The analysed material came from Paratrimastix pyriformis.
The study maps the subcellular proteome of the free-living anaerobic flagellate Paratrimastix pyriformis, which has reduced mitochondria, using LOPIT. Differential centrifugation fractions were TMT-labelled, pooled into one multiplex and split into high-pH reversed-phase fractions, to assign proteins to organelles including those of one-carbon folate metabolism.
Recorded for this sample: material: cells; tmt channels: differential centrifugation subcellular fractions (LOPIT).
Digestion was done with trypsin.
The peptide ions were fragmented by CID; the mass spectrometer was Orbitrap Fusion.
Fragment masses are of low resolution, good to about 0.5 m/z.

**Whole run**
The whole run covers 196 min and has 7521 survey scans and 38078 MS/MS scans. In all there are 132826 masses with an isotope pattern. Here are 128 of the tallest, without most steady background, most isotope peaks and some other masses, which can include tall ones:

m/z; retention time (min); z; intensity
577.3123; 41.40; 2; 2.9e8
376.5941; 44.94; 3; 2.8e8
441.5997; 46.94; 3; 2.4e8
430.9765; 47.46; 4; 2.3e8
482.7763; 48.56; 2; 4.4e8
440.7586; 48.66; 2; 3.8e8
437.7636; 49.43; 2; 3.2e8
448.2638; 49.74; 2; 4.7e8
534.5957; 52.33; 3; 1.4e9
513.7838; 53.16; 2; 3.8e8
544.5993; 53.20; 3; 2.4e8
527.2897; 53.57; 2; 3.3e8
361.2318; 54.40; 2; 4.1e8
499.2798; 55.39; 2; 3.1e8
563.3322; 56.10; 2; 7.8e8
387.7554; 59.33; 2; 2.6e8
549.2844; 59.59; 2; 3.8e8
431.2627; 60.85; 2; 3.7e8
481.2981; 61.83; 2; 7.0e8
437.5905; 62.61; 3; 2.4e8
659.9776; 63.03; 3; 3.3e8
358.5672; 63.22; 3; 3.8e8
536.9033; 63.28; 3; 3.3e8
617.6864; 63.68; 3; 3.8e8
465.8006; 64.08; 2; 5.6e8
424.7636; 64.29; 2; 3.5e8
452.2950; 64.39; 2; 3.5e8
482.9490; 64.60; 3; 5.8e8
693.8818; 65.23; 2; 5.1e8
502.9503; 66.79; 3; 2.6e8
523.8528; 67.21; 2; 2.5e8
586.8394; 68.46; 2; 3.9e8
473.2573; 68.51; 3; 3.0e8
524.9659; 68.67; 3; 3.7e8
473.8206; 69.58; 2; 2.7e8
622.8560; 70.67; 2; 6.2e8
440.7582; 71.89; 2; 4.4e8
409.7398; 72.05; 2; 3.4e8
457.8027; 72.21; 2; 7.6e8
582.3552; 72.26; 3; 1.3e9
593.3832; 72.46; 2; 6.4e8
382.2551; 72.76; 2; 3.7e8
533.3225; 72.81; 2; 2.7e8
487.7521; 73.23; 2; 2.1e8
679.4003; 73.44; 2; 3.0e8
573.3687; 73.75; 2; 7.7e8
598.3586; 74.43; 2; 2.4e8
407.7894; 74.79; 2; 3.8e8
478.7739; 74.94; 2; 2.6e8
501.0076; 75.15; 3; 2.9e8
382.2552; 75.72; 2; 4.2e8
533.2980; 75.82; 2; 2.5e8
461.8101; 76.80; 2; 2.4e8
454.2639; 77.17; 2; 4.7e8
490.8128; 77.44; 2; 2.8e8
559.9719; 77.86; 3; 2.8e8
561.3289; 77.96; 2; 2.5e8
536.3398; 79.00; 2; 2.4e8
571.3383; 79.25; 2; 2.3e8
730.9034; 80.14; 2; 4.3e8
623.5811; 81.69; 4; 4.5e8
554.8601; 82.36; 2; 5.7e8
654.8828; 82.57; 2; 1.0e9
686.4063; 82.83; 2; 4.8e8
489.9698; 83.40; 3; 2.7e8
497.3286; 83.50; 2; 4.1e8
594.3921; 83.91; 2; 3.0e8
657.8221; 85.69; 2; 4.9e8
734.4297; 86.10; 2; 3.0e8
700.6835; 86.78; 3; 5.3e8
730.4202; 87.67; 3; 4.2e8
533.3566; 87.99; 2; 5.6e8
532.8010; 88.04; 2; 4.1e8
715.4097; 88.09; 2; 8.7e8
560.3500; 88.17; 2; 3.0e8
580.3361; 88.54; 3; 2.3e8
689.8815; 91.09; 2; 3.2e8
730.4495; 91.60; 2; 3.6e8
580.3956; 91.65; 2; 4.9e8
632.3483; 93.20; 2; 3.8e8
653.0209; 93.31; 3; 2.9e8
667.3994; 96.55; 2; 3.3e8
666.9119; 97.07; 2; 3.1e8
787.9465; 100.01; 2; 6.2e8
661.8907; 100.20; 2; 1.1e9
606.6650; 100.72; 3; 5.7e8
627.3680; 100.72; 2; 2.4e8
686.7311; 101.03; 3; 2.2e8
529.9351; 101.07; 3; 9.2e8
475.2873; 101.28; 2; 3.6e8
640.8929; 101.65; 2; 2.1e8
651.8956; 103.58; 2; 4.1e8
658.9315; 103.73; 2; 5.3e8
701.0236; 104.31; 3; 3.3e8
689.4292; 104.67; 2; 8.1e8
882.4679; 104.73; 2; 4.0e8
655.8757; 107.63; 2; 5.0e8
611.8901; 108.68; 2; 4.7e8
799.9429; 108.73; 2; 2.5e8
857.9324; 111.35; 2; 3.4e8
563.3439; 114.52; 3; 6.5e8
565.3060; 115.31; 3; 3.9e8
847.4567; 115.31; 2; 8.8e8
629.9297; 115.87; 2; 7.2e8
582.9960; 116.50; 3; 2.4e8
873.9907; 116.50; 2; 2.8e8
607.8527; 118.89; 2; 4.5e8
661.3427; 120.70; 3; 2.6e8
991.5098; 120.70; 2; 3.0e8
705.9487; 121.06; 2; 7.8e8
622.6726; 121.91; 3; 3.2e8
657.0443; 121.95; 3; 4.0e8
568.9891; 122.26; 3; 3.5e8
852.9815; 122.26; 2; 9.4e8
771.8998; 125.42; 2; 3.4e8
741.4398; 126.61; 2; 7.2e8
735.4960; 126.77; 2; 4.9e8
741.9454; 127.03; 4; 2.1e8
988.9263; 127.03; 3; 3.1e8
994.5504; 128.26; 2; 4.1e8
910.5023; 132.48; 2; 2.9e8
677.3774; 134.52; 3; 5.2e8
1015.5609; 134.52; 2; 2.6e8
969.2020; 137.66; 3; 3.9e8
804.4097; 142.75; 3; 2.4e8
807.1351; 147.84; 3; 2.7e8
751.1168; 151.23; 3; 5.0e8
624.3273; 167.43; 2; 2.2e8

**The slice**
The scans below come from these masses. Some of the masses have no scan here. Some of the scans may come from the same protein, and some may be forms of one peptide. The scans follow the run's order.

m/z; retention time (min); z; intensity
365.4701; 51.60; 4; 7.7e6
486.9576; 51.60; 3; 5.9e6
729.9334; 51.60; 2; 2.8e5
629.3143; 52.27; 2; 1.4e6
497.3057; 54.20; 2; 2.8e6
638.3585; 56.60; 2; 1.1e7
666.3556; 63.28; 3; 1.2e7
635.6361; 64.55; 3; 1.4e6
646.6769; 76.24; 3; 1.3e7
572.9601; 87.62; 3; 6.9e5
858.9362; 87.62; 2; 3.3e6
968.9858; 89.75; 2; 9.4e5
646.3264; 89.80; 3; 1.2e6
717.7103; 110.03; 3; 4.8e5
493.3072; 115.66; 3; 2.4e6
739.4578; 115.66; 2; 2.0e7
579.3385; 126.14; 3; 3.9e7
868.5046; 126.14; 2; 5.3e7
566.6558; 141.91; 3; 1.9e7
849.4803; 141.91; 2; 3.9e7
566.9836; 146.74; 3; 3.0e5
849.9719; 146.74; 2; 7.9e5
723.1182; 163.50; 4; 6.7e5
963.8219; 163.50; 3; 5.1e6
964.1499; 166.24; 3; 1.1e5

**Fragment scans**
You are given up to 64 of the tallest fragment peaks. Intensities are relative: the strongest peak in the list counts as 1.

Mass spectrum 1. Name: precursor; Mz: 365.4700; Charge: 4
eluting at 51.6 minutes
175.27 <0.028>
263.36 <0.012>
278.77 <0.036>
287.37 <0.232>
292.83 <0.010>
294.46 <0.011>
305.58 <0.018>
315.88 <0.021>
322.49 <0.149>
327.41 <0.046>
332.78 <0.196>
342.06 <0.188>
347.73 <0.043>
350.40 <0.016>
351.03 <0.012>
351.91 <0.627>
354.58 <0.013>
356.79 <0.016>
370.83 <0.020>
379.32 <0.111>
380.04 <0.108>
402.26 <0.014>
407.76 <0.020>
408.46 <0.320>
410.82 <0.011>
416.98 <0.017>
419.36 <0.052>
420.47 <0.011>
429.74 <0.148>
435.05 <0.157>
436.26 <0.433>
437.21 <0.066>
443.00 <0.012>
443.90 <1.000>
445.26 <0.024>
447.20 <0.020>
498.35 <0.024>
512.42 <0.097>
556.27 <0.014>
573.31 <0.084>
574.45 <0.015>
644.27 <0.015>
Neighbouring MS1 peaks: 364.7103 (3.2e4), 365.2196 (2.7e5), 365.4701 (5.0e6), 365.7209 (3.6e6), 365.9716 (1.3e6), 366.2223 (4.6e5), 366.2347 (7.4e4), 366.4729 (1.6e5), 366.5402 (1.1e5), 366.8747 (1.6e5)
Call: [+229.1629]-K[+229.1629]DIAHNFR (prob. 0.99)
From: Heat shock cognate 70 kDa protein (PAPYR_3570, A0ABQ8ULX2)
Marked peaks:
- 175.27: y(1)
- 436.26: y(3)
- 573.31: y(4)
- 287.37: y(4)(2+)
- 379.32: y(6)(2+)
- 351.91: b(2)(2+)
- 408.46: b(3)(2+)
- 443.90: b(4)(2+)
- 512.42: b(5)(2+)
- 342.06: b(5)(3+)
- 419.36: y(3)-NH3
- 435.05: b(4)-H2O(2+)
- 322.49: y(2) or y(5)(2+)
- 420.47: y(3)-NH3 M+1
- 437.21: y(3) M+1
- 574.45: y(4) M+1

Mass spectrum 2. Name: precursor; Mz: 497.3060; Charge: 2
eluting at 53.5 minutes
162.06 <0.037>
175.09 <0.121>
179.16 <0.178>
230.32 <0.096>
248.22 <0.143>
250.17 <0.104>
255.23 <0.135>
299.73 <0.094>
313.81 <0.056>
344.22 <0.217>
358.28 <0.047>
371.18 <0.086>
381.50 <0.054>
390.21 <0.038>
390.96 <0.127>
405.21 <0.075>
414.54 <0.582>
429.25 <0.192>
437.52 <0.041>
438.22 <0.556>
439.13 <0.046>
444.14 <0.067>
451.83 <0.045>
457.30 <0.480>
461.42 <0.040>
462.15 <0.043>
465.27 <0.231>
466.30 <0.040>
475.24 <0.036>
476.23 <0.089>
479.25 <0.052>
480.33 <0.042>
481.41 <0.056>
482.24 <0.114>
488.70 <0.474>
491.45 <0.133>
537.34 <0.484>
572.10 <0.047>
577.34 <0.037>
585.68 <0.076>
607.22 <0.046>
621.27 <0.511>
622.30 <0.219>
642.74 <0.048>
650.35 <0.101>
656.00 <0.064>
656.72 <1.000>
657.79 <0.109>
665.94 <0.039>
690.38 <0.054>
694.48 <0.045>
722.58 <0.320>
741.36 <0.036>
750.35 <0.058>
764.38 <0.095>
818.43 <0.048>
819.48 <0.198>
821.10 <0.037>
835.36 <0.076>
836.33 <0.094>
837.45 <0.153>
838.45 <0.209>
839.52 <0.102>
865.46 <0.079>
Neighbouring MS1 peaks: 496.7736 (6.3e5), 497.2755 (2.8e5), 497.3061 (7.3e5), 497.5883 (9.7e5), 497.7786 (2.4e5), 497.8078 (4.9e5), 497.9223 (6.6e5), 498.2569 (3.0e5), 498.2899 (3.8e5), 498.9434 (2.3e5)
Call: [+229.1629]-NIPPAPR (prob. 0.80)
From: Heat shock cognate 70 kDa protein (PAPYR_3570, A0ABQ8ULX2), if the peptide is right
Marked peaks:
- 175.09: y(1)
- 537.34: y(5)
- 650.35: y(6)
- 344.22: b(1)
- 457.30: b(2)
- 722.58: b(5)
- 819.48: b(6)
- 255.23: y(2)-NH3
- 429.25: a(2)
- 694.48: a(5)
- 488.70: precursor-H2O(2+)

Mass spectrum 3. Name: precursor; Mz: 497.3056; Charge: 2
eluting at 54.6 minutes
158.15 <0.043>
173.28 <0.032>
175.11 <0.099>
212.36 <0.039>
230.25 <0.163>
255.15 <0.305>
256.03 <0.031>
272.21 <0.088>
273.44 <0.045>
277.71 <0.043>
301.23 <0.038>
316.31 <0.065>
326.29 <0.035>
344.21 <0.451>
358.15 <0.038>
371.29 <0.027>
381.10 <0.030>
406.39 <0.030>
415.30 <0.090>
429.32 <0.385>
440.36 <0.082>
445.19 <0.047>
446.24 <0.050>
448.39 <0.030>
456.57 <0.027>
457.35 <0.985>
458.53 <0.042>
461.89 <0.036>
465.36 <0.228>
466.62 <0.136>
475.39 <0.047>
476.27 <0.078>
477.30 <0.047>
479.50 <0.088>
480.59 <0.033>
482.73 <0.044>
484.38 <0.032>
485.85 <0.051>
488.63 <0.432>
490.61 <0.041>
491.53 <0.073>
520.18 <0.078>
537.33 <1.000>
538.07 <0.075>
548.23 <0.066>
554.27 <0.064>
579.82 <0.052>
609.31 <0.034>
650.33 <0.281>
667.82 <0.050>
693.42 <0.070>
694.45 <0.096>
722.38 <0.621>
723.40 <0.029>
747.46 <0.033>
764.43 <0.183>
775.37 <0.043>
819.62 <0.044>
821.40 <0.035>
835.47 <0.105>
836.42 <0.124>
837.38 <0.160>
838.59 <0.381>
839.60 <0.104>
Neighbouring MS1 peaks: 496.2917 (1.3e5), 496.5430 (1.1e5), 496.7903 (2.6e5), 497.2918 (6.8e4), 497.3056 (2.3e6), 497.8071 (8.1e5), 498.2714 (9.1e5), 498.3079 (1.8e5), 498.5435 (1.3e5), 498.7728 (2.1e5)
Call: [+229.1629]-NIPPAPR (prob. 0.95)
From: Heat shock cognate 70 kDa protein (PAPYR_3570, A0ABQ8ULX2)
Marked peaks:
- 175.11: y(1)
- 272.21: y(2)
- 537.33: y(5)
- 650.33: y(6)
- 344.21: b(1)
- 457.35: b(2)
- 554.27: b(3)
- 722.38: b(5)
- 819.62: b(6)
- 158.15: y(1)-NH3
- 255.15: y(2)-NH3
- 316.31: a(1)
- 429.32: a(2)
- 694.45: a(5)
- 440.36: b(2)-NH3 or y(4)
- 488.63: precursor-H2O(2+)
- 458.53: b(2) M+1
- 723.40: b(5) M+1

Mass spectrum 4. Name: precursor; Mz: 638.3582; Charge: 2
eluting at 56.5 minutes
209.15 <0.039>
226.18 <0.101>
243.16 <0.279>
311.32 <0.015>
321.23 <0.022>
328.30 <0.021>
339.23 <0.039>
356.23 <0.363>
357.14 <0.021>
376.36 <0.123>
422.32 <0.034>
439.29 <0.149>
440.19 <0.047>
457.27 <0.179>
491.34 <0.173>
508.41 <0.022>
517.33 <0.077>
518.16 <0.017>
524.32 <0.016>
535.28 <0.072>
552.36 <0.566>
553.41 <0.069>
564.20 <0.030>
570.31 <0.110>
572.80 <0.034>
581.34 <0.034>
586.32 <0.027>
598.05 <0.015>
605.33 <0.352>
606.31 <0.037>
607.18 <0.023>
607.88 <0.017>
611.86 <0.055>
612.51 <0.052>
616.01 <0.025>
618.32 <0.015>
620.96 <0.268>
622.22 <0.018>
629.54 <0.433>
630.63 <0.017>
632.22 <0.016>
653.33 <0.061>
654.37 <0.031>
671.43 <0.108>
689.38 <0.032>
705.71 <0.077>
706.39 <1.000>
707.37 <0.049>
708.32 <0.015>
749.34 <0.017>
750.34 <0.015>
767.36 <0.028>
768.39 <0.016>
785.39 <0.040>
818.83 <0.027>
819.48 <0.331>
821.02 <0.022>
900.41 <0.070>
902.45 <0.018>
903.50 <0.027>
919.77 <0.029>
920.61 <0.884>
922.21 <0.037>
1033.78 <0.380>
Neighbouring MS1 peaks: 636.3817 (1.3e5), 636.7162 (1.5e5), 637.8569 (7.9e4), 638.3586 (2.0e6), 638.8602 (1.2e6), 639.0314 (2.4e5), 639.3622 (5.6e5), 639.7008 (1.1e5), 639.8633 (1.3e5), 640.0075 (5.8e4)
Call: NQITITNDK[+229.1629] (prob. 0.99)
From: Heat shock cognate 70 kDa protein (PAPYR_3570, A0ABQ8ULX2)
Marked peaks:
- 376.36: y(1)
- 491.34: y(2)
- 605.33: y(3)
- 706.39: y(4)
- 819.48: y(5)
- 920.61: y(6)
- 1033.78: y(7)
- 517.33: y(7)(2+)
- 581.34: y(8)(2+)
- 243.16: b(2)
- 356.23: b(3)
- 457.27: b(4)
- 570.31: b(5)
- 671.43: b(6)
- 785.39: b(7)
- 900.41: b(8)
- 689.38: y(4)-NH3
- 903.50: y(6)-NH3
- 226.18: b(2)-NH3
- 339.23: b(3)-NH3
- 439.29: b(4)-H2O
- 552.36: b(5)-H2O
- 653.33: b(6)-H2O
- 767.36: b(7)-H2O
- 328.30: a(3)
- 629.54: precursor-H2O(2+)
- 357.14: b(3) M+1
- 606.31: y(3) M+1
- 707.37: y(4) M+1

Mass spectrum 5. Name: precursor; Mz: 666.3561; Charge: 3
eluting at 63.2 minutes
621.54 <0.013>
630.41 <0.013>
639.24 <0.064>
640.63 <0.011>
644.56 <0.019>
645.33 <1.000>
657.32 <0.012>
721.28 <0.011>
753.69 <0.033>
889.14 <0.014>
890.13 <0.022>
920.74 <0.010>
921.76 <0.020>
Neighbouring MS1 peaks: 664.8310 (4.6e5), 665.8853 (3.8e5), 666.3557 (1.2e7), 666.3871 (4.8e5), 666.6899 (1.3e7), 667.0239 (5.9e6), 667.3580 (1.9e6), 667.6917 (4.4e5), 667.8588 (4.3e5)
Call: [+229.1629]-M[+15.9949]DNDRPGVQVTYK[+229.1629] (prob. 0.90)
From: Heat shock cognate 70 kDa protein (PAPYR_3570, A0ABQ8ULX2)
Marked peaks:
- 639.24: y(9)(2+)
- 753.69: y(11)(2+)

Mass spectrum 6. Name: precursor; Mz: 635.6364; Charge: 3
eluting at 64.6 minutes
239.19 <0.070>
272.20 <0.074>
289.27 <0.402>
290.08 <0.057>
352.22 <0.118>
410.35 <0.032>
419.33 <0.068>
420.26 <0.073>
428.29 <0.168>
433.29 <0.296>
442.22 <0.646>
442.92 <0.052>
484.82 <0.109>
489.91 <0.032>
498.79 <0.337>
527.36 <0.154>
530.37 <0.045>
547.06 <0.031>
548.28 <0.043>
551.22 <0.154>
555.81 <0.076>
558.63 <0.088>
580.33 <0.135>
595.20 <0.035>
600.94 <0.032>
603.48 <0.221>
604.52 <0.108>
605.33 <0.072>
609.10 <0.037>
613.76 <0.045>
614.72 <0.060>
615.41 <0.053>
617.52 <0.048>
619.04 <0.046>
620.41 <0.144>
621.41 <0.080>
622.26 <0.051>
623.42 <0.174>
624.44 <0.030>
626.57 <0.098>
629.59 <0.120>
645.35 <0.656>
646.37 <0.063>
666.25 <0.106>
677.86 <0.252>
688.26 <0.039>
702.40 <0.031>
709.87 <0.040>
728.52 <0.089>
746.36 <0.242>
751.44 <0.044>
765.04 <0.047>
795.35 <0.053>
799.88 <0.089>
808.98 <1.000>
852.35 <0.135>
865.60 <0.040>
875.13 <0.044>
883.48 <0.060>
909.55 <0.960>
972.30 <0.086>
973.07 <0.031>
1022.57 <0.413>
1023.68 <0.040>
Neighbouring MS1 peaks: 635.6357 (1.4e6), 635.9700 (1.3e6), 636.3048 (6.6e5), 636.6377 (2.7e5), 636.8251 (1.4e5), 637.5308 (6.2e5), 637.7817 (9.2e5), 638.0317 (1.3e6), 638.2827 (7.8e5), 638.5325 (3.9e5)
Call: [+229.1629]-ATAGN[+0.9840]THLGGEDFDNR (prob. 0.99)
From: Heat shock cognate 70 kDa protein (PAPYR_3570, A0ABQ8ULX2)
Marked peaks:
- 289.27: y(2)
- 551.22: y(4)
- 666.25: y(5)
- 795.35: y(6)
- 852.35: y(7)
- 909.55: y(8)
- 1022.57: y(9)
- 580.33: y(10)(2+)
- 688.26: y(12)(2+)
- 530.37: b(4)
- 645.35: b(5)
- 746.36: b(6)
- 883.48: b(7)
- 442.22: b(7)(2+)
- 498.79: b(8)(2+)
- 527.36: b(9)(2+)
- 555.81: b(10)(2+)
- 620.41: b(11)(2+)
- 677.86: b(12)(2+)
- 751.44: b(13)(2+)
- 808.98: b(14)(2+)
- 799.88: b(14)-H2O(2+)
- 629.59: precursor-H2O(3+)
- 646.37: b(5) M+1
- 1023.68: y(9) M+1

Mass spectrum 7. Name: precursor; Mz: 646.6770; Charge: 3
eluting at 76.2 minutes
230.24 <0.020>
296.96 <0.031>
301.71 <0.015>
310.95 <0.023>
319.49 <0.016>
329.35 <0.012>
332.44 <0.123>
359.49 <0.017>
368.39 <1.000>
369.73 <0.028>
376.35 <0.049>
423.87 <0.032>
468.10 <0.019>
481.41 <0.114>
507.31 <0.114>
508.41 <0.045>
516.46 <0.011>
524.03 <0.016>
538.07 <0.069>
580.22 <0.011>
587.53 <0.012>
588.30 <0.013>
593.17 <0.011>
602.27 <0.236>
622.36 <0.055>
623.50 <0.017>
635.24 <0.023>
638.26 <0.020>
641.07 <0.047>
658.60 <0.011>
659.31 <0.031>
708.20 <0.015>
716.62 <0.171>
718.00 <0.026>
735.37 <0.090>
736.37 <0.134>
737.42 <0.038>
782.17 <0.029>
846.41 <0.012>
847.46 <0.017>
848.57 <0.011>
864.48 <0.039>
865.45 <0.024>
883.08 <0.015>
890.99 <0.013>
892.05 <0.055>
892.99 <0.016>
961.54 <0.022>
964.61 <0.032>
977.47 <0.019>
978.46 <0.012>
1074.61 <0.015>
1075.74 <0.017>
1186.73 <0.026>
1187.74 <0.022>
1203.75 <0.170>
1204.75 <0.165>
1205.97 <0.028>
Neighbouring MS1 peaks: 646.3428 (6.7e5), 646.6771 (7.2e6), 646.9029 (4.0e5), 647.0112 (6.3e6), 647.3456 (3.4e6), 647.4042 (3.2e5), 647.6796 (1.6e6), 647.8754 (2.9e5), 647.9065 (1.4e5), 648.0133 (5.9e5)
Call: [+229.1629]-RFSDPEIQNDMK[+229.1629] (prob. 0.99)
From: Heat shock cognate 70 kDa protein (PAPYR_3570, A0ABQ8ULX2)
Marked peaks:
- 376.35: y(1)
- 507.31: y(2)
- 622.36: y(3)
- 736.37: y(4)
- 864.48: y(5)
- 1203.75: y(8)
- 310.95: b(3)(2+)
- 735.37: b(4)
- 368.39: b(4)(2+)
- 961.54: b(6)
- 481.41: b(6)(2+)
- 1074.61: b(7)
- 538.07: b(7)(2+)
- 716.62: b(10)(2+)
- 782.17: b(11)(2+)
- 602.27: y(8)(2+) or b(8)(2+)
- 508.41: y(2) M+1
- 623.50: y(3) M+1
- 737.42: y(4) M+1
- 865.45: y(5) M+1

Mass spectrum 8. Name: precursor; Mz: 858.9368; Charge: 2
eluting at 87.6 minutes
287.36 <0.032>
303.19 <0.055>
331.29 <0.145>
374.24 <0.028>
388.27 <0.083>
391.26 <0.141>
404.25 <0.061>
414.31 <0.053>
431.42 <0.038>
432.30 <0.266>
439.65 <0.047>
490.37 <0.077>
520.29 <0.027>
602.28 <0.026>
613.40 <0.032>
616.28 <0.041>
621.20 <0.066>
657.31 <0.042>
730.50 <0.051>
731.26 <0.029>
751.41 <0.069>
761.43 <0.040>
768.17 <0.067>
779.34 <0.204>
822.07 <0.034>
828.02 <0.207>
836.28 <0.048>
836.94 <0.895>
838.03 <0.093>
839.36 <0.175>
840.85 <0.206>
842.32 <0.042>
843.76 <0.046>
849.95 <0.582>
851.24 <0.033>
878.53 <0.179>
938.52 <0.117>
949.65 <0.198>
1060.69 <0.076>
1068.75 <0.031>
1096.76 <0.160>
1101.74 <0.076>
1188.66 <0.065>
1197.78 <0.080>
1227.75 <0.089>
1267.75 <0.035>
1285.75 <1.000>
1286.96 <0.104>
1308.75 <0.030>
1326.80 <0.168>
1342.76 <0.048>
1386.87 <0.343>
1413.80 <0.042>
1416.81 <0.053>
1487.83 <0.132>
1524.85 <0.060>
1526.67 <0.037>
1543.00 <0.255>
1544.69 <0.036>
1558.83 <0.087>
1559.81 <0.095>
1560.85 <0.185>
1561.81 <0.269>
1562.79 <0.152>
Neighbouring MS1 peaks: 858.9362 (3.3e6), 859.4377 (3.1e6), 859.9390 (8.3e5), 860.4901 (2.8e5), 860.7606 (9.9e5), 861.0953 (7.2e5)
Call: [+229.1629]-TTPSYVAFTESER (prob. 0.99)
From: Heat shock cognate 70 kDa protein (PAPYR_3570, A0ABQ8ULX2)
Marked peaks:
- 391.26: y(3)
- 520.29: y(4)
- 621.20: y(5)
- 839.36: y(7)
- 938.52: y(8)
- 1101.74: y(9)
- 1188.66: y(10)
- 1285.75: y(11)
- 1386.87: y(12)
- 331.29: b(1)
- 432.30: b(2)
- 616.28: b(4)
- 779.34: b(5)
- 878.53: b(6)
- 949.65: b(7)
- 1096.76: b(8)
- 1197.78: b(9)
- 1326.80: b(10)
- 1413.80: b(11)
- 1543.00: b(12)
- 374.24: y(3)-NH3
- 1267.75: y(11)-H2O
- 414.31: b(2)-H2O
- 761.43: b(5)-H2O
- 1308.75: b(10)-H2O
- 1524.85: b(12)-H2O
- 303.19: a(1)
- 404.25: a(2)
- 1068.75: a(8)
- 849.95: precursor-H2O(2+)

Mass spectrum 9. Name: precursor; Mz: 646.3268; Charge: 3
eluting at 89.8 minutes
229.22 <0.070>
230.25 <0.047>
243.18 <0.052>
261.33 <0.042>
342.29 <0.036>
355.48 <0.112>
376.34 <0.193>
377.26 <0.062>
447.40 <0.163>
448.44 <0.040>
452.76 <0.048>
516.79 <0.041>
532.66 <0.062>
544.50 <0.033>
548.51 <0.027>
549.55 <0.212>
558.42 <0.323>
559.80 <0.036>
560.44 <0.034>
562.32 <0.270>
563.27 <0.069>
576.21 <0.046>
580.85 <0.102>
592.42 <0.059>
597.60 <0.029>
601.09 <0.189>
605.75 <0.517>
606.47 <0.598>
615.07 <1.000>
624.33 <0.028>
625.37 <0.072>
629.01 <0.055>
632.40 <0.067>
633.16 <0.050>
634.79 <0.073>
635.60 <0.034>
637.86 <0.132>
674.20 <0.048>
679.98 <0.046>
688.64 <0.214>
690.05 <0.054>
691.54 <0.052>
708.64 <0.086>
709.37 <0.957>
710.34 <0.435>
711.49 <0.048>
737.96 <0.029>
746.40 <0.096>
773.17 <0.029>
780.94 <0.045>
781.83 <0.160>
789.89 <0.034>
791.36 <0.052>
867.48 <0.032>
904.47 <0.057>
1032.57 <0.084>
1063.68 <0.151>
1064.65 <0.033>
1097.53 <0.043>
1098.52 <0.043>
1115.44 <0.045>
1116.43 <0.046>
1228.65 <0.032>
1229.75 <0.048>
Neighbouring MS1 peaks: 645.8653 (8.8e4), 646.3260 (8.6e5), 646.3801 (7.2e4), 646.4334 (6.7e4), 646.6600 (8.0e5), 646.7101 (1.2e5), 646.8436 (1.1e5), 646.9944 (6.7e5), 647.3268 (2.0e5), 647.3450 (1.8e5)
Call: NQVAM[+15.9949]NPENTIFDAK[+229.1629] (prob. 0.99)
From: Heat shock cognate 70 kDa protein (PAPYR_3570, A0ABQ8ULX2)
Marked peaks:
- 376.34: y(1)
- 447.40: y(2)
- 562.32: y(3)
- 709.37: y(4)
- 355.48: y(4)(2+)
- 632.40: y(9)(2+)
- 243.18: b(2)
- 342.29: b(3)
- 560.44: b(5)
- 674.20: b(6)
- 1115.44: b(10)
- 558.42: b(10)(2+)
- 1228.65: b(11)
- 615.07: b(11)(2+)
- 688.64: b(12)(2+)
- 781.83: b(14)(2+)
- 1097.53: b(10)-H2O
- 549.55: b(10)-H2O(2+)
- 605.75: b(11)-H2O(2+)
- 448.44: y(2) M+1
- 563.27: y(3) M+1
- 710.34: y(4) M+1

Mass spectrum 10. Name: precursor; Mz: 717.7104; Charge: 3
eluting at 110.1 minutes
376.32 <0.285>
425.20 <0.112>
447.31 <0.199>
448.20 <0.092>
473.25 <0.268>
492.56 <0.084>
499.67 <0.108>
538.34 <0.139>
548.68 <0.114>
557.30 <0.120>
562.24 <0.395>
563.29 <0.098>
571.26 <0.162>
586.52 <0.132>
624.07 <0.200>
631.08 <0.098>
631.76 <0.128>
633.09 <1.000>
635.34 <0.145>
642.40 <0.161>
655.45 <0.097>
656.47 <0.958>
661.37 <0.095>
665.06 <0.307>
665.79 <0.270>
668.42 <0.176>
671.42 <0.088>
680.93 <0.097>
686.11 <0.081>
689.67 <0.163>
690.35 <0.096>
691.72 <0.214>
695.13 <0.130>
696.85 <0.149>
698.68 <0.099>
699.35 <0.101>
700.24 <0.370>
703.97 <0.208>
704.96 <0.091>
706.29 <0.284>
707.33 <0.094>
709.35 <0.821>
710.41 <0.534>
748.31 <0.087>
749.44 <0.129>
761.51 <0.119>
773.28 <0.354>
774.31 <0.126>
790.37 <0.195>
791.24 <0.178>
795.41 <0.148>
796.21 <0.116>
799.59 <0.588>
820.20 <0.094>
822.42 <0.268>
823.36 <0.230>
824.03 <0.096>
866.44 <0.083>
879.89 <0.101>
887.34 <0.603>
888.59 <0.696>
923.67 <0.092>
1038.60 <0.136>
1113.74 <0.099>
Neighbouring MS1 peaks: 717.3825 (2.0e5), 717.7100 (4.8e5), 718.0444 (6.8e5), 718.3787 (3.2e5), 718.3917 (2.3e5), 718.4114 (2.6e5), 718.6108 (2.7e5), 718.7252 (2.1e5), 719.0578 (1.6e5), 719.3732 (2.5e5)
Relative to scan 9, this peptide measures about 214.15 Da heavier. The peaks in common include scan 9's y(1), y(2), y(3) and y(4). Moved by the same mass, divided by the ion's charge: scan 9's b(10)(2+) to 665.06, b(12)(2+) to 795.41, b(14)(2+) to 888.59.
Call: [+229.1629]-NQVAMNPEN[+0.9840]TIFDAK[+229.1629] (prob. 0.98)
From: Heat shock cognate 70 kDa protein (PAPYR_3570, A0ABQ8ULX2)
Marked peaks:
- 376.32: y(1)
- 447.31: y(2)
- 562.24: y(3)
- 709.35: y(4)
- 822.42: y(5)
- 923.67: y(6)
- 1038.60: y(7)
- 633.09: y(9)(2+)
- 571.26: b(3)
- 642.40: b(4)
- 773.28: b(5)
- 887.34: b(6)
- 557.30: b(8)(2+)
- 665.06: b(10)(2+)
- 795.41: b(12)(2+)
- 888.59: b(14)(2+)
- 656.47: b(10)-H2O(2+)
- 563.29: y(3) M+1
- 774.31: b(5) M+1

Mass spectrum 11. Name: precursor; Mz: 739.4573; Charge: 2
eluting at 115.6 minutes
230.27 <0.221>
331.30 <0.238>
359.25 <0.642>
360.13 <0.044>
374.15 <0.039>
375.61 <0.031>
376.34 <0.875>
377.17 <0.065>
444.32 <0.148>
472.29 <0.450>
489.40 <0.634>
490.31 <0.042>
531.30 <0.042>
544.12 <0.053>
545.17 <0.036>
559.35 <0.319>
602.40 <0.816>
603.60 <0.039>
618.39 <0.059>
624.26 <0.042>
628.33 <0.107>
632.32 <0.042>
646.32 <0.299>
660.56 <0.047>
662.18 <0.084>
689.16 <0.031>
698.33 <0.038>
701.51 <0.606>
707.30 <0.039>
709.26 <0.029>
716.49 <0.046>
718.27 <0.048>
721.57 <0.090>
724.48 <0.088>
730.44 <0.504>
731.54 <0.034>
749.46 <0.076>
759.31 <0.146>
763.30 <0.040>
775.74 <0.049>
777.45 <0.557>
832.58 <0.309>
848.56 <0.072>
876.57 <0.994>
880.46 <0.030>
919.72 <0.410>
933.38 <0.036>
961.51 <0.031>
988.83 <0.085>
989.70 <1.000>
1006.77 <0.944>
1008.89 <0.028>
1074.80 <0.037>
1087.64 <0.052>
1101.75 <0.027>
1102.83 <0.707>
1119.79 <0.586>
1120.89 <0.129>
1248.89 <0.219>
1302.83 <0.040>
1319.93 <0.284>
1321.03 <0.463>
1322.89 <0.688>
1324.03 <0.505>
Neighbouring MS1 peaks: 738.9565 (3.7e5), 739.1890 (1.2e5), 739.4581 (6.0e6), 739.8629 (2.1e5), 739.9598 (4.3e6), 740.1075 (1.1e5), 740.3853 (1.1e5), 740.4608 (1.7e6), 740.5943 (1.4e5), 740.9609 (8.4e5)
Call: [+229.1629]-EISSMVLIK[+229.1629] (prob. 0.99)
From: Heat shock cognate 70 kDa protein (PAPYR_3570, A0ABQ8ULX2)
Marked peaks:
- 376.34: y(1)
- 489.40: y(2)
- 602.40: y(3)
- 701.51: y(4)
- 832.58: y(5)
- 919.72: y(6)
- 1006.77: y(7)
- 1119.79: y(8)
- 359.25: b(1)
- 472.29: b(2)
- 559.35: b(3)
- 646.32: b(4)
- 777.45: b(5)
- 876.57: b(6)
- 989.70: b(7)
- 1102.83: b(8)
- 1101.75: y(8)-H2O
- 628.33: b(4)-H2O
- 759.31: b(5)-H2O
- 331.30: a(1)
- 444.32: a(2)
- 531.30: a(3)
- 618.39: a(4)
- 749.46: a(5)
- 848.56: a(6)
- 961.51: a(7)
- 730.44: precursor-H2O(2+)
- 360.13: b(1) M+1
- 377.17: y(1) M+1
- 490.31: y(2) M+1
- 603.60: y(3) M+1
- 1120.89: y(8) M+1

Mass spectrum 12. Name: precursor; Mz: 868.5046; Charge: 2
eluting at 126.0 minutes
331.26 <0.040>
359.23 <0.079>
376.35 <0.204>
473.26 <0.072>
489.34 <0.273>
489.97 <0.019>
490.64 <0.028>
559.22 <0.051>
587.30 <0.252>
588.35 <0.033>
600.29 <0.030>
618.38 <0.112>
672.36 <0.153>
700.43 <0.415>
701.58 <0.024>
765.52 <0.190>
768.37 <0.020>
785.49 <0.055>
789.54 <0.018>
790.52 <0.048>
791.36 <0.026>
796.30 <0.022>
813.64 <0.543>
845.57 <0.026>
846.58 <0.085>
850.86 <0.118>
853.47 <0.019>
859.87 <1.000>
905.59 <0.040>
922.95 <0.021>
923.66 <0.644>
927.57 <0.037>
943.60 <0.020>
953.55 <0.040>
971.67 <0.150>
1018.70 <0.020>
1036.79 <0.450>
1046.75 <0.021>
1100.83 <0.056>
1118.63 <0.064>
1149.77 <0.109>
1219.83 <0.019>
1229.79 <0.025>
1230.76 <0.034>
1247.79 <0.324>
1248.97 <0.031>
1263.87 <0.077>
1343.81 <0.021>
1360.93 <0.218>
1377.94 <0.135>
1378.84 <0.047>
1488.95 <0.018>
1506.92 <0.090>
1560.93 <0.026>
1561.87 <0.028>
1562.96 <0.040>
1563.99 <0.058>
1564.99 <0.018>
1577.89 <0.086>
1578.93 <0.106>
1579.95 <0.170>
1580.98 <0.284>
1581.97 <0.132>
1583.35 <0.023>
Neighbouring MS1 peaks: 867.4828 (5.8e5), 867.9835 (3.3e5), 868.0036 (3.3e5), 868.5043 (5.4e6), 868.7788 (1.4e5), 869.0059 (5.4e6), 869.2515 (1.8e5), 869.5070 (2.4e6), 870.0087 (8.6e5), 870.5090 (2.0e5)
Call: [+229.1629]-ENNLLGTFELK[+229.1629] (prob. 0.99)
From: Heat shock cognate 70 kDa protein (PAPYR_3570, A0ABQ8ULX2)
Marked peaks:
- 376.35: y(1)
- 489.34: y(2)
- 618.38: y(3)
- 765.52: y(4)
- 923.66: y(6)
- 1036.79: y(7)
- 1149.77: y(8)
- 1263.87: y(9)
- 1377.94: y(10)
- 473.26: b(2)
- 587.30: b(3)
- 700.43: b(4)
- 813.64: b(5)
- 971.67: b(7)
- 1118.63: b(8)
- 1247.79: b(9)
- 905.59: y(6)-H2O
- 1018.70: y(7)-H2O
- 853.47: b(6)-NH3
- 953.55: b(7)-H2O
- 1100.83: b(8)-H2O
- 1229.79: b(9)-H2O
- 1230.76: b(9)-NH3
- 1343.81: b(10)-NH3
- 331.26: a(1)
- 559.22: a(3)
- 672.36: a(4)
- 785.49: a(5)
- 943.60: a(7)
- 1360.93: b(10) or y(10)-NH3
- 859.87: precursor-H2O(2+)
- 588.35: b(3) M+1
- 701.58: b(4) M+1
- 1248.97: b(9) M+1
- 1378.84: y(10) M+1

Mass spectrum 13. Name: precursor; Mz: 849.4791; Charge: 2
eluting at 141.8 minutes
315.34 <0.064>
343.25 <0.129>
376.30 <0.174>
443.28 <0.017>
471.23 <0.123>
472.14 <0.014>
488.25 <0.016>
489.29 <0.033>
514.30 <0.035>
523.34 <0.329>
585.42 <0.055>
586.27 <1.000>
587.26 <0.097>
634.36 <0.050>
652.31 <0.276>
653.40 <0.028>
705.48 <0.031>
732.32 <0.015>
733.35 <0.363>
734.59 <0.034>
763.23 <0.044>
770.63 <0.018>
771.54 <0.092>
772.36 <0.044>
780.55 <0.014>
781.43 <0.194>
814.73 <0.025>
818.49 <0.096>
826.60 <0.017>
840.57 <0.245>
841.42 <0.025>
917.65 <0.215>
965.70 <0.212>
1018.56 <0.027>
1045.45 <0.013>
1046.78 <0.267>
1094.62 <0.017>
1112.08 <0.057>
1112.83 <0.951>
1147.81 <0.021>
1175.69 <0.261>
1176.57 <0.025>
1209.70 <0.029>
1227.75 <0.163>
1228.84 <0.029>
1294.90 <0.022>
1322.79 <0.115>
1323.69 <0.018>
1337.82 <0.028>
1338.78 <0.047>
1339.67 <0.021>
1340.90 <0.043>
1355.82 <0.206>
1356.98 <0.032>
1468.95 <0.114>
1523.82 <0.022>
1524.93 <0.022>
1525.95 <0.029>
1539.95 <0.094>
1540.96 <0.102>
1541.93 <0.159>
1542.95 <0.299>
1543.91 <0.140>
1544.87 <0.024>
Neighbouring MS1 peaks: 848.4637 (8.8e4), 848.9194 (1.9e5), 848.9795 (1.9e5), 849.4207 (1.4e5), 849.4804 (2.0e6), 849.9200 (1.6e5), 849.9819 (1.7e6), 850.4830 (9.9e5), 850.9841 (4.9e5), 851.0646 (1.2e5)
Call: [+229.1629]-LQDFLAEEFK[+229.1629] (prob. 0.99)
From: Heat shock cognate 70 kDa protein (PAPYR_3570, A0ABQ8ULX2)
Marked peaks:
- 376.30: y(1)
- 523.34: y(2)
- 652.31: y(3)
- 781.43: y(4)
- 965.70: y(6)
- 1112.83: y(7)
- 1227.75: y(8)
- 1355.82: y(9)
- 343.25: b(1)
- 471.23: b(2)
- 586.27: b(3)
- 733.35: b(4)
- 917.65: b(6)
- 1046.78: b(7)
- 1175.69: b(8)
- 1322.79: b(9)
- 634.36: y(3)-H2O
- 1094.62: y(7)-H2O
- 1209.70: y(8)-H2O
- 1337.82: y(9)-H2O
- 1338.78: y(9)-NH3
- 315.34: a(1)
- 443.28: a(2)
- 705.48: a(4)
- 818.49: a(5)
- 1018.56: a(7)
- 1147.81: a(8)
- 840.57: precursor-H2O(2+)
- 472.14: b(2) M+1
- 587.26: b(3) M+1
- 653.40: y(3) M+1
- 1176.57: b(8) M+1
- 1228.84: y(8) M+1
- 1323.69: b(9) M+1
- 1339.67: y(9)-NH3 M+1
- 1356.98: y(9) M+1

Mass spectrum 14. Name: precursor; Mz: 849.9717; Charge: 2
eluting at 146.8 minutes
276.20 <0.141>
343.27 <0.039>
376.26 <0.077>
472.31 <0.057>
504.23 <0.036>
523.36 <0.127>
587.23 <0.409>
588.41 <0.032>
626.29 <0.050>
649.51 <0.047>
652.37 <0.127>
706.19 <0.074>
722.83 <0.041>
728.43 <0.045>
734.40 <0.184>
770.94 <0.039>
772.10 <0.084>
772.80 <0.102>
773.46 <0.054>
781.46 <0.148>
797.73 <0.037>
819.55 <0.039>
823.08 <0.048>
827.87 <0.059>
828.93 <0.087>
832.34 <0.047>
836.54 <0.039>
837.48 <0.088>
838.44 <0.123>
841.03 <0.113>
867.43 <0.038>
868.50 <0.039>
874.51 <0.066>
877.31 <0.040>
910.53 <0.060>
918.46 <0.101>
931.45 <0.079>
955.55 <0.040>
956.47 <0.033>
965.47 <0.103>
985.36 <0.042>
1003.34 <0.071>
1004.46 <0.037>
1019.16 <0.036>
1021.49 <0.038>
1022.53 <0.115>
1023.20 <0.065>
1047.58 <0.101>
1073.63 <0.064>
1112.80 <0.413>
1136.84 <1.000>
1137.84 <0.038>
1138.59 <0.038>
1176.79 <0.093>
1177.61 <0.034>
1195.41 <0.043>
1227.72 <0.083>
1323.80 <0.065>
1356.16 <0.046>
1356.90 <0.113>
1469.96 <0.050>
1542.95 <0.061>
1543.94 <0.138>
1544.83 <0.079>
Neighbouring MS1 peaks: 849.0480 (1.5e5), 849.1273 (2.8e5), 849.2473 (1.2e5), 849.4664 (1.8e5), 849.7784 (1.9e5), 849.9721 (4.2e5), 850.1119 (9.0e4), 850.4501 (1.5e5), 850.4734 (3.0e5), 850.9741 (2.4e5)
Compared with scan 13, the neutral mass is about 0.99 Da heavier. The peaks in common include scan 13's b(1), y(1), y(2), y(3), y(4), y(6), y(7) and y(8).
Call: [+229.1629]-LQ[+0.9840]DFLAEEFK[+229.1629] (prob. 0.99)
From: Heat shock cognate 70 kDa protein (PAPYR_3570, A0ABQ8ULX2)
Marked peaks:
- 376.26: y(1)
- 523.36: y(2)
- 652.37: y(3)
- 781.46: y(4)
- 965.47: y(6)
- 1112.80: y(7)
- 1227.72: y(8)
- 1356.90: y(9)
- 343.27: b(1)
- 472.31: b(2)
- 587.23: b(3)
- 734.40: b(4)
- 918.46: b(6)
- 1047.58: b(7)
- 1176.79: b(8)
- 1323.80: b(9)
- 819.55: a(5)
- 841.03: precursor-H2O(2+)
- 588.41: b(3) M+1
- 1177.61: b(8) M+1

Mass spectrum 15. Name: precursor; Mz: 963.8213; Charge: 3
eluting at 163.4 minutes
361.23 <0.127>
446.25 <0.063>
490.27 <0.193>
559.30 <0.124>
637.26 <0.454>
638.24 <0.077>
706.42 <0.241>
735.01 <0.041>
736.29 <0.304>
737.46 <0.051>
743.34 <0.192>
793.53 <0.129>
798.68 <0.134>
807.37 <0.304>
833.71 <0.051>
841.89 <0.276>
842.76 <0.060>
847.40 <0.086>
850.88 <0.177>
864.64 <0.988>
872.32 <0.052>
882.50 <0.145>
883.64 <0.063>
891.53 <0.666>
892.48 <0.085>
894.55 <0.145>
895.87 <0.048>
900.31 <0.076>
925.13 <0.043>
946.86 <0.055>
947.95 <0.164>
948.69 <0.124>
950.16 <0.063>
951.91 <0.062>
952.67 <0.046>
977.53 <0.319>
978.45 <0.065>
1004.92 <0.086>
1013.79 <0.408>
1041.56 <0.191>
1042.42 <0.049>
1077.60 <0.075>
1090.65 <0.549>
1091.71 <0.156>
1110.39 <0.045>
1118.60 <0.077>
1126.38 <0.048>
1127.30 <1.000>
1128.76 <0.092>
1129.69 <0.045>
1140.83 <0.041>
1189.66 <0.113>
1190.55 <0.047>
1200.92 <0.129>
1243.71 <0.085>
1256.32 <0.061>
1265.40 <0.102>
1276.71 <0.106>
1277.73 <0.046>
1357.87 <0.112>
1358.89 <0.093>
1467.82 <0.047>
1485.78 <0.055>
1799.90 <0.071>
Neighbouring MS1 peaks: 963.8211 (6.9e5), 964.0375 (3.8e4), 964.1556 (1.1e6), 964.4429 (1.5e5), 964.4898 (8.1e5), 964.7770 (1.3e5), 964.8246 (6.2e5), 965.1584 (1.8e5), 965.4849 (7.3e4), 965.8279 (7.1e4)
Call: [+229.1629]-SEIFSTFSDNQQSVLIQVFEGER (prob. 0.99)
From: Heat shock cognate 70 kDa protein (PAPYR_3570, A0ABQ8ULX2)
Marked peaks:
- 361.23: y(3)
- 490.27: y(4)
- 637.26: y(5)
- 736.29: y(6)
- 864.64: y(7)
- 977.53: y(8)
- 1090.65: y(9)
- 1189.66: y(10)
- 1276.71: y(11)
- 925.13: y(16)(2+)
- 446.25: b(2)
- 559.30: b(3)
- 706.42: b(4)
- 793.53: b(5)
- 894.55: b(6)
- 1041.56: b(7)
- 1243.71: b(9)
- 1485.78: b(11)
- 743.34: b(11)(2+)
- 807.37: b(12)(2+)
- 850.88: b(13)(2+)
- 1799.90: b(14)
- 1013.79: b(16)(2+)
- 1077.60: b(17)(2+)
- 1127.30: b(18)(2+)
- 1200.92: b(19)(2+)
- 1265.40: b(20)(2+)
- 847.40: y(7)-NH3
- 1467.82: b(11)-H2O
- 798.68: b(12)-H2O(2+)
- 841.89: b(13)-H2O(2+)
- 891.53: b(14)-H2O(2+)
- 947.95: b(15)-H2O(2+)
- 1256.32: b(20)-H2O(2+)
- 1357.87: b(10) or b(22)(2+)
- 638.24: y(5) M+1
- 737.46: y(6) M+1
- 978.45: y(8) M+1
- 1042.42: b(7) M+1
- 1091.71: y(9) M+1
- 1190.55: y(10) M+1
- 1277.73: y(11) M+1

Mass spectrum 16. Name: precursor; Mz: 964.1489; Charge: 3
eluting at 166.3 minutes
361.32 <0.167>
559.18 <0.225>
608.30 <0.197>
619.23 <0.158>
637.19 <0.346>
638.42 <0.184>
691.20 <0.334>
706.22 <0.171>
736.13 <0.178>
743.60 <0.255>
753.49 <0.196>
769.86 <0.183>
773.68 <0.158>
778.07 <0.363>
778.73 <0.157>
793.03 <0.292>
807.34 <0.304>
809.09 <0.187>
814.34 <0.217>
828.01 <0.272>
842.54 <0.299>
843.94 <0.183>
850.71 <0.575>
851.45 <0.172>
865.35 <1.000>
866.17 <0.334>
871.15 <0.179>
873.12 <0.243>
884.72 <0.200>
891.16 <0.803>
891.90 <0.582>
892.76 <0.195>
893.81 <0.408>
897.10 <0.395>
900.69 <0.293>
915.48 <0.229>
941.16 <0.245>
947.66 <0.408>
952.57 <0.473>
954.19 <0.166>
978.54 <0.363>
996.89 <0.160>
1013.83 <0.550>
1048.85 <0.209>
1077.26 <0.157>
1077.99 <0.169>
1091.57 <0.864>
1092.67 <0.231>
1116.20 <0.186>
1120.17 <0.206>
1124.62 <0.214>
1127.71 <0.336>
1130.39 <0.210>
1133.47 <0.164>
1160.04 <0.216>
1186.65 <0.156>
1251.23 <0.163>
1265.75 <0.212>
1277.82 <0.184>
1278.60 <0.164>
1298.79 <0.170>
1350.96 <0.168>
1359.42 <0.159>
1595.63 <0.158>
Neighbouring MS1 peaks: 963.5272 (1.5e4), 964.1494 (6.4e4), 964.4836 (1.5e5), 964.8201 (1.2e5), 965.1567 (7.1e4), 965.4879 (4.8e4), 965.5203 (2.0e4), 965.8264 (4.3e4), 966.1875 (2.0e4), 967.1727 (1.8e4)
Against scan 15, the neutral mass is about 0.98 Da heavier. The peaks in common include scan 15's b(13)(2+), b(16)(2+), b(17)(2+), b(18)(2+), b(20)(2+), y(3), y(5) and y(6).
Call: [+229.1629]-SEIFSTFSDNQQSVLIQ[+0.9840]VFEGER (prob. 0.90)
From: Heat shock cognate 70 kDa protein (PAPYR_3570, A0ABQ8ULX2)
Marked peaks:
- 361.32: y(3)
- 637.19: y(5)
- 736.13: y(6)
- 865.35: y(7)
- 978.54: y(8)
- 1091.57: y(9)
- 1277.82: y(11)
- 559.18: b(3)
- 706.22: b(4)
- 743.60: b(11)(2+)
- 807.34: b(12)(2+)
- 850.71: b(13)(2+)
- 900.69: b(14)(2+)
- 1013.83: b(16)(2+)
- 1077.99: b(17)(2+)
- 1127.71: b(18)(2+)
- 1265.75: b(20)(2+)
- 619.23: y(5)-H2O
- 873.12: y(15)-H2O(2+)
- 866.17: y(7) M+1
- 1092.67: y(9) M+1

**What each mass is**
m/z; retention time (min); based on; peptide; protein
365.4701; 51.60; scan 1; [+229.1629]-K[+229.1629]DIAHNFR; Heat shock cognate 70 kDa protein (A0ABQ8ULX2)
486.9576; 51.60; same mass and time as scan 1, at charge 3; [+229.1629]-K[+229.1629]DIAHNFR; Heat shock cognate 70 kDa protein (A0ABQ8ULX2)
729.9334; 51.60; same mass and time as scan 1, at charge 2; [+229.1629]-K[+229.1629]DIAHNFR; Heat shock cognate 70 kDa protein (A0ABQ8ULX2)
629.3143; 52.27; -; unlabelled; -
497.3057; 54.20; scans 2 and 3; [+229.1629]-NIPPAPR; Heat shock cognate 70 kDa protein (A0ABQ8ULX2)
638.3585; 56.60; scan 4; NQITITNDK[+229.1629]; Heat shock cognate 70 kDa protein (A0ABQ8ULX2)
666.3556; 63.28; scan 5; [+229.1629]-M[+15.9949]DNDRPGVQVTYK[+229.1629]; Heat shock cognate 70 kDa protein (A0ABQ8ULX2)
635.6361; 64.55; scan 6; [+229.1629]-ATAGN[+0.9840]THLGGEDFDNR; Heat shock cognate 70 kDa protein (A0ABQ8ULX2)
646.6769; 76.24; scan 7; [+229.1629]-RFSDPEIQNDMK[+229.1629]; Heat shock cognate 70 kDa protein (A0ABQ8ULX2)
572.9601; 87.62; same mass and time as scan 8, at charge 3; [+229.1629]-TTPSYVAFTESER; Heat shock cognate 70 kDa protein (A0ABQ8ULX2)
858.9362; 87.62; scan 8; [+229.1629]-TTPSYVAFTESER; Heat shock cognate 70 kDa protein (A0ABQ8ULX2)
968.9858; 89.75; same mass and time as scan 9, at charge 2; NQVAM[+15.9949]NPENTIFDAK[+229.1629]; Heat shock cognate 70 kDa protein (A0ABQ8ULX2)
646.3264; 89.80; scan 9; NQVAM[+15.9949]NPENTIFDAK[+229.1629]; Heat shock cognate 70 kDa protein (A0ABQ8ULX2)
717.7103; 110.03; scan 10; [+229.1629]-NQVAMNPEN[+0.9840]TIFDAK[+229.1629]; Heat shock cognate 70 kDa protein (A0ABQ8ULX2)
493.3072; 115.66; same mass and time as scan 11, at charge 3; [+229.1629]-EISSMVLIK[+229.1629]; Heat shock cognate 70 kDa protein (A0ABQ8ULX2)
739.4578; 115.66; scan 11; [+229.1629]-EISSMVLIK[+229.1629]; Heat shock cognate 70 kDa protein (A0ABQ8ULX2)
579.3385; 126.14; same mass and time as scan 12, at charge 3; [+229.1629]-ENNLLGTFELK[+229.1629]; Heat shock cognate 70 kDa protein (A0ABQ8ULX2)
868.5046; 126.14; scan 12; [+229.1629]-ENNLLGTFELK[+229.1629]; Heat shock cognate 70 kDa protein (A0ABQ8ULX2)
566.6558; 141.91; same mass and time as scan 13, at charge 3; [+229.1629]-LQDFLAEEFK[+229.1629]; Heat shock cognate 70 kDa protein (A0ABQ8ULX2)
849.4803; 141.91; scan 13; [+229.1629]-LQDFLAEEFK[+229.1629]; Heat shock cognate 70 kDa protein (A0ABQ8ULX2)
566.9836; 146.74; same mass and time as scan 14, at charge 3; [+229.1629]-LQ[+0.9840]DFLAEEFK[+229.1629]; Heat shock cognate 70 kDa protein (A0ABQ8ULX2)
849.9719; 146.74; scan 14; [+229.1629]-LQ[+0.9840]DFLAEEFK[+229.1629]; Heat shock cognate 70 kDa protein (A0ABQ8ULX2)
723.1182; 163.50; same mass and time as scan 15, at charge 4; [+229.1629]-SEIFSTFSDNQQSVLIQVFEGER; Heat shock cognate 70 kDa protein (A0ABQ8ULX2)
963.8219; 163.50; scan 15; [+229.1629]-SEIFSTFSDNQQSVLIQVFEGER; Heat shock cognate 70 kDa protein (A0ABQ8ULX2)
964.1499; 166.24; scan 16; [+229.1629]-SEIFSTFSDNQQSVLIQ[+0.9840]VFEGER; Heat shock cognate 70 kDa protein (A0ABQ8ULX2)

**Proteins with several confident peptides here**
- Scans 1, 3, 4, 5, 6, 7, 8, 9, 10, 11, 12, 13, 14, 15 and 16: 12 peptides of Heat shock cognate 70 kDa protein (PAPYR_3570, A0ABQ8ULX2). These scans cover residues 40-52, 60-74, 80-91, 100-112, 122-130, 225-250, 255-262, 429-451, 456-473 and 503-511 of its 674 residues. Scan 2 may belong here too.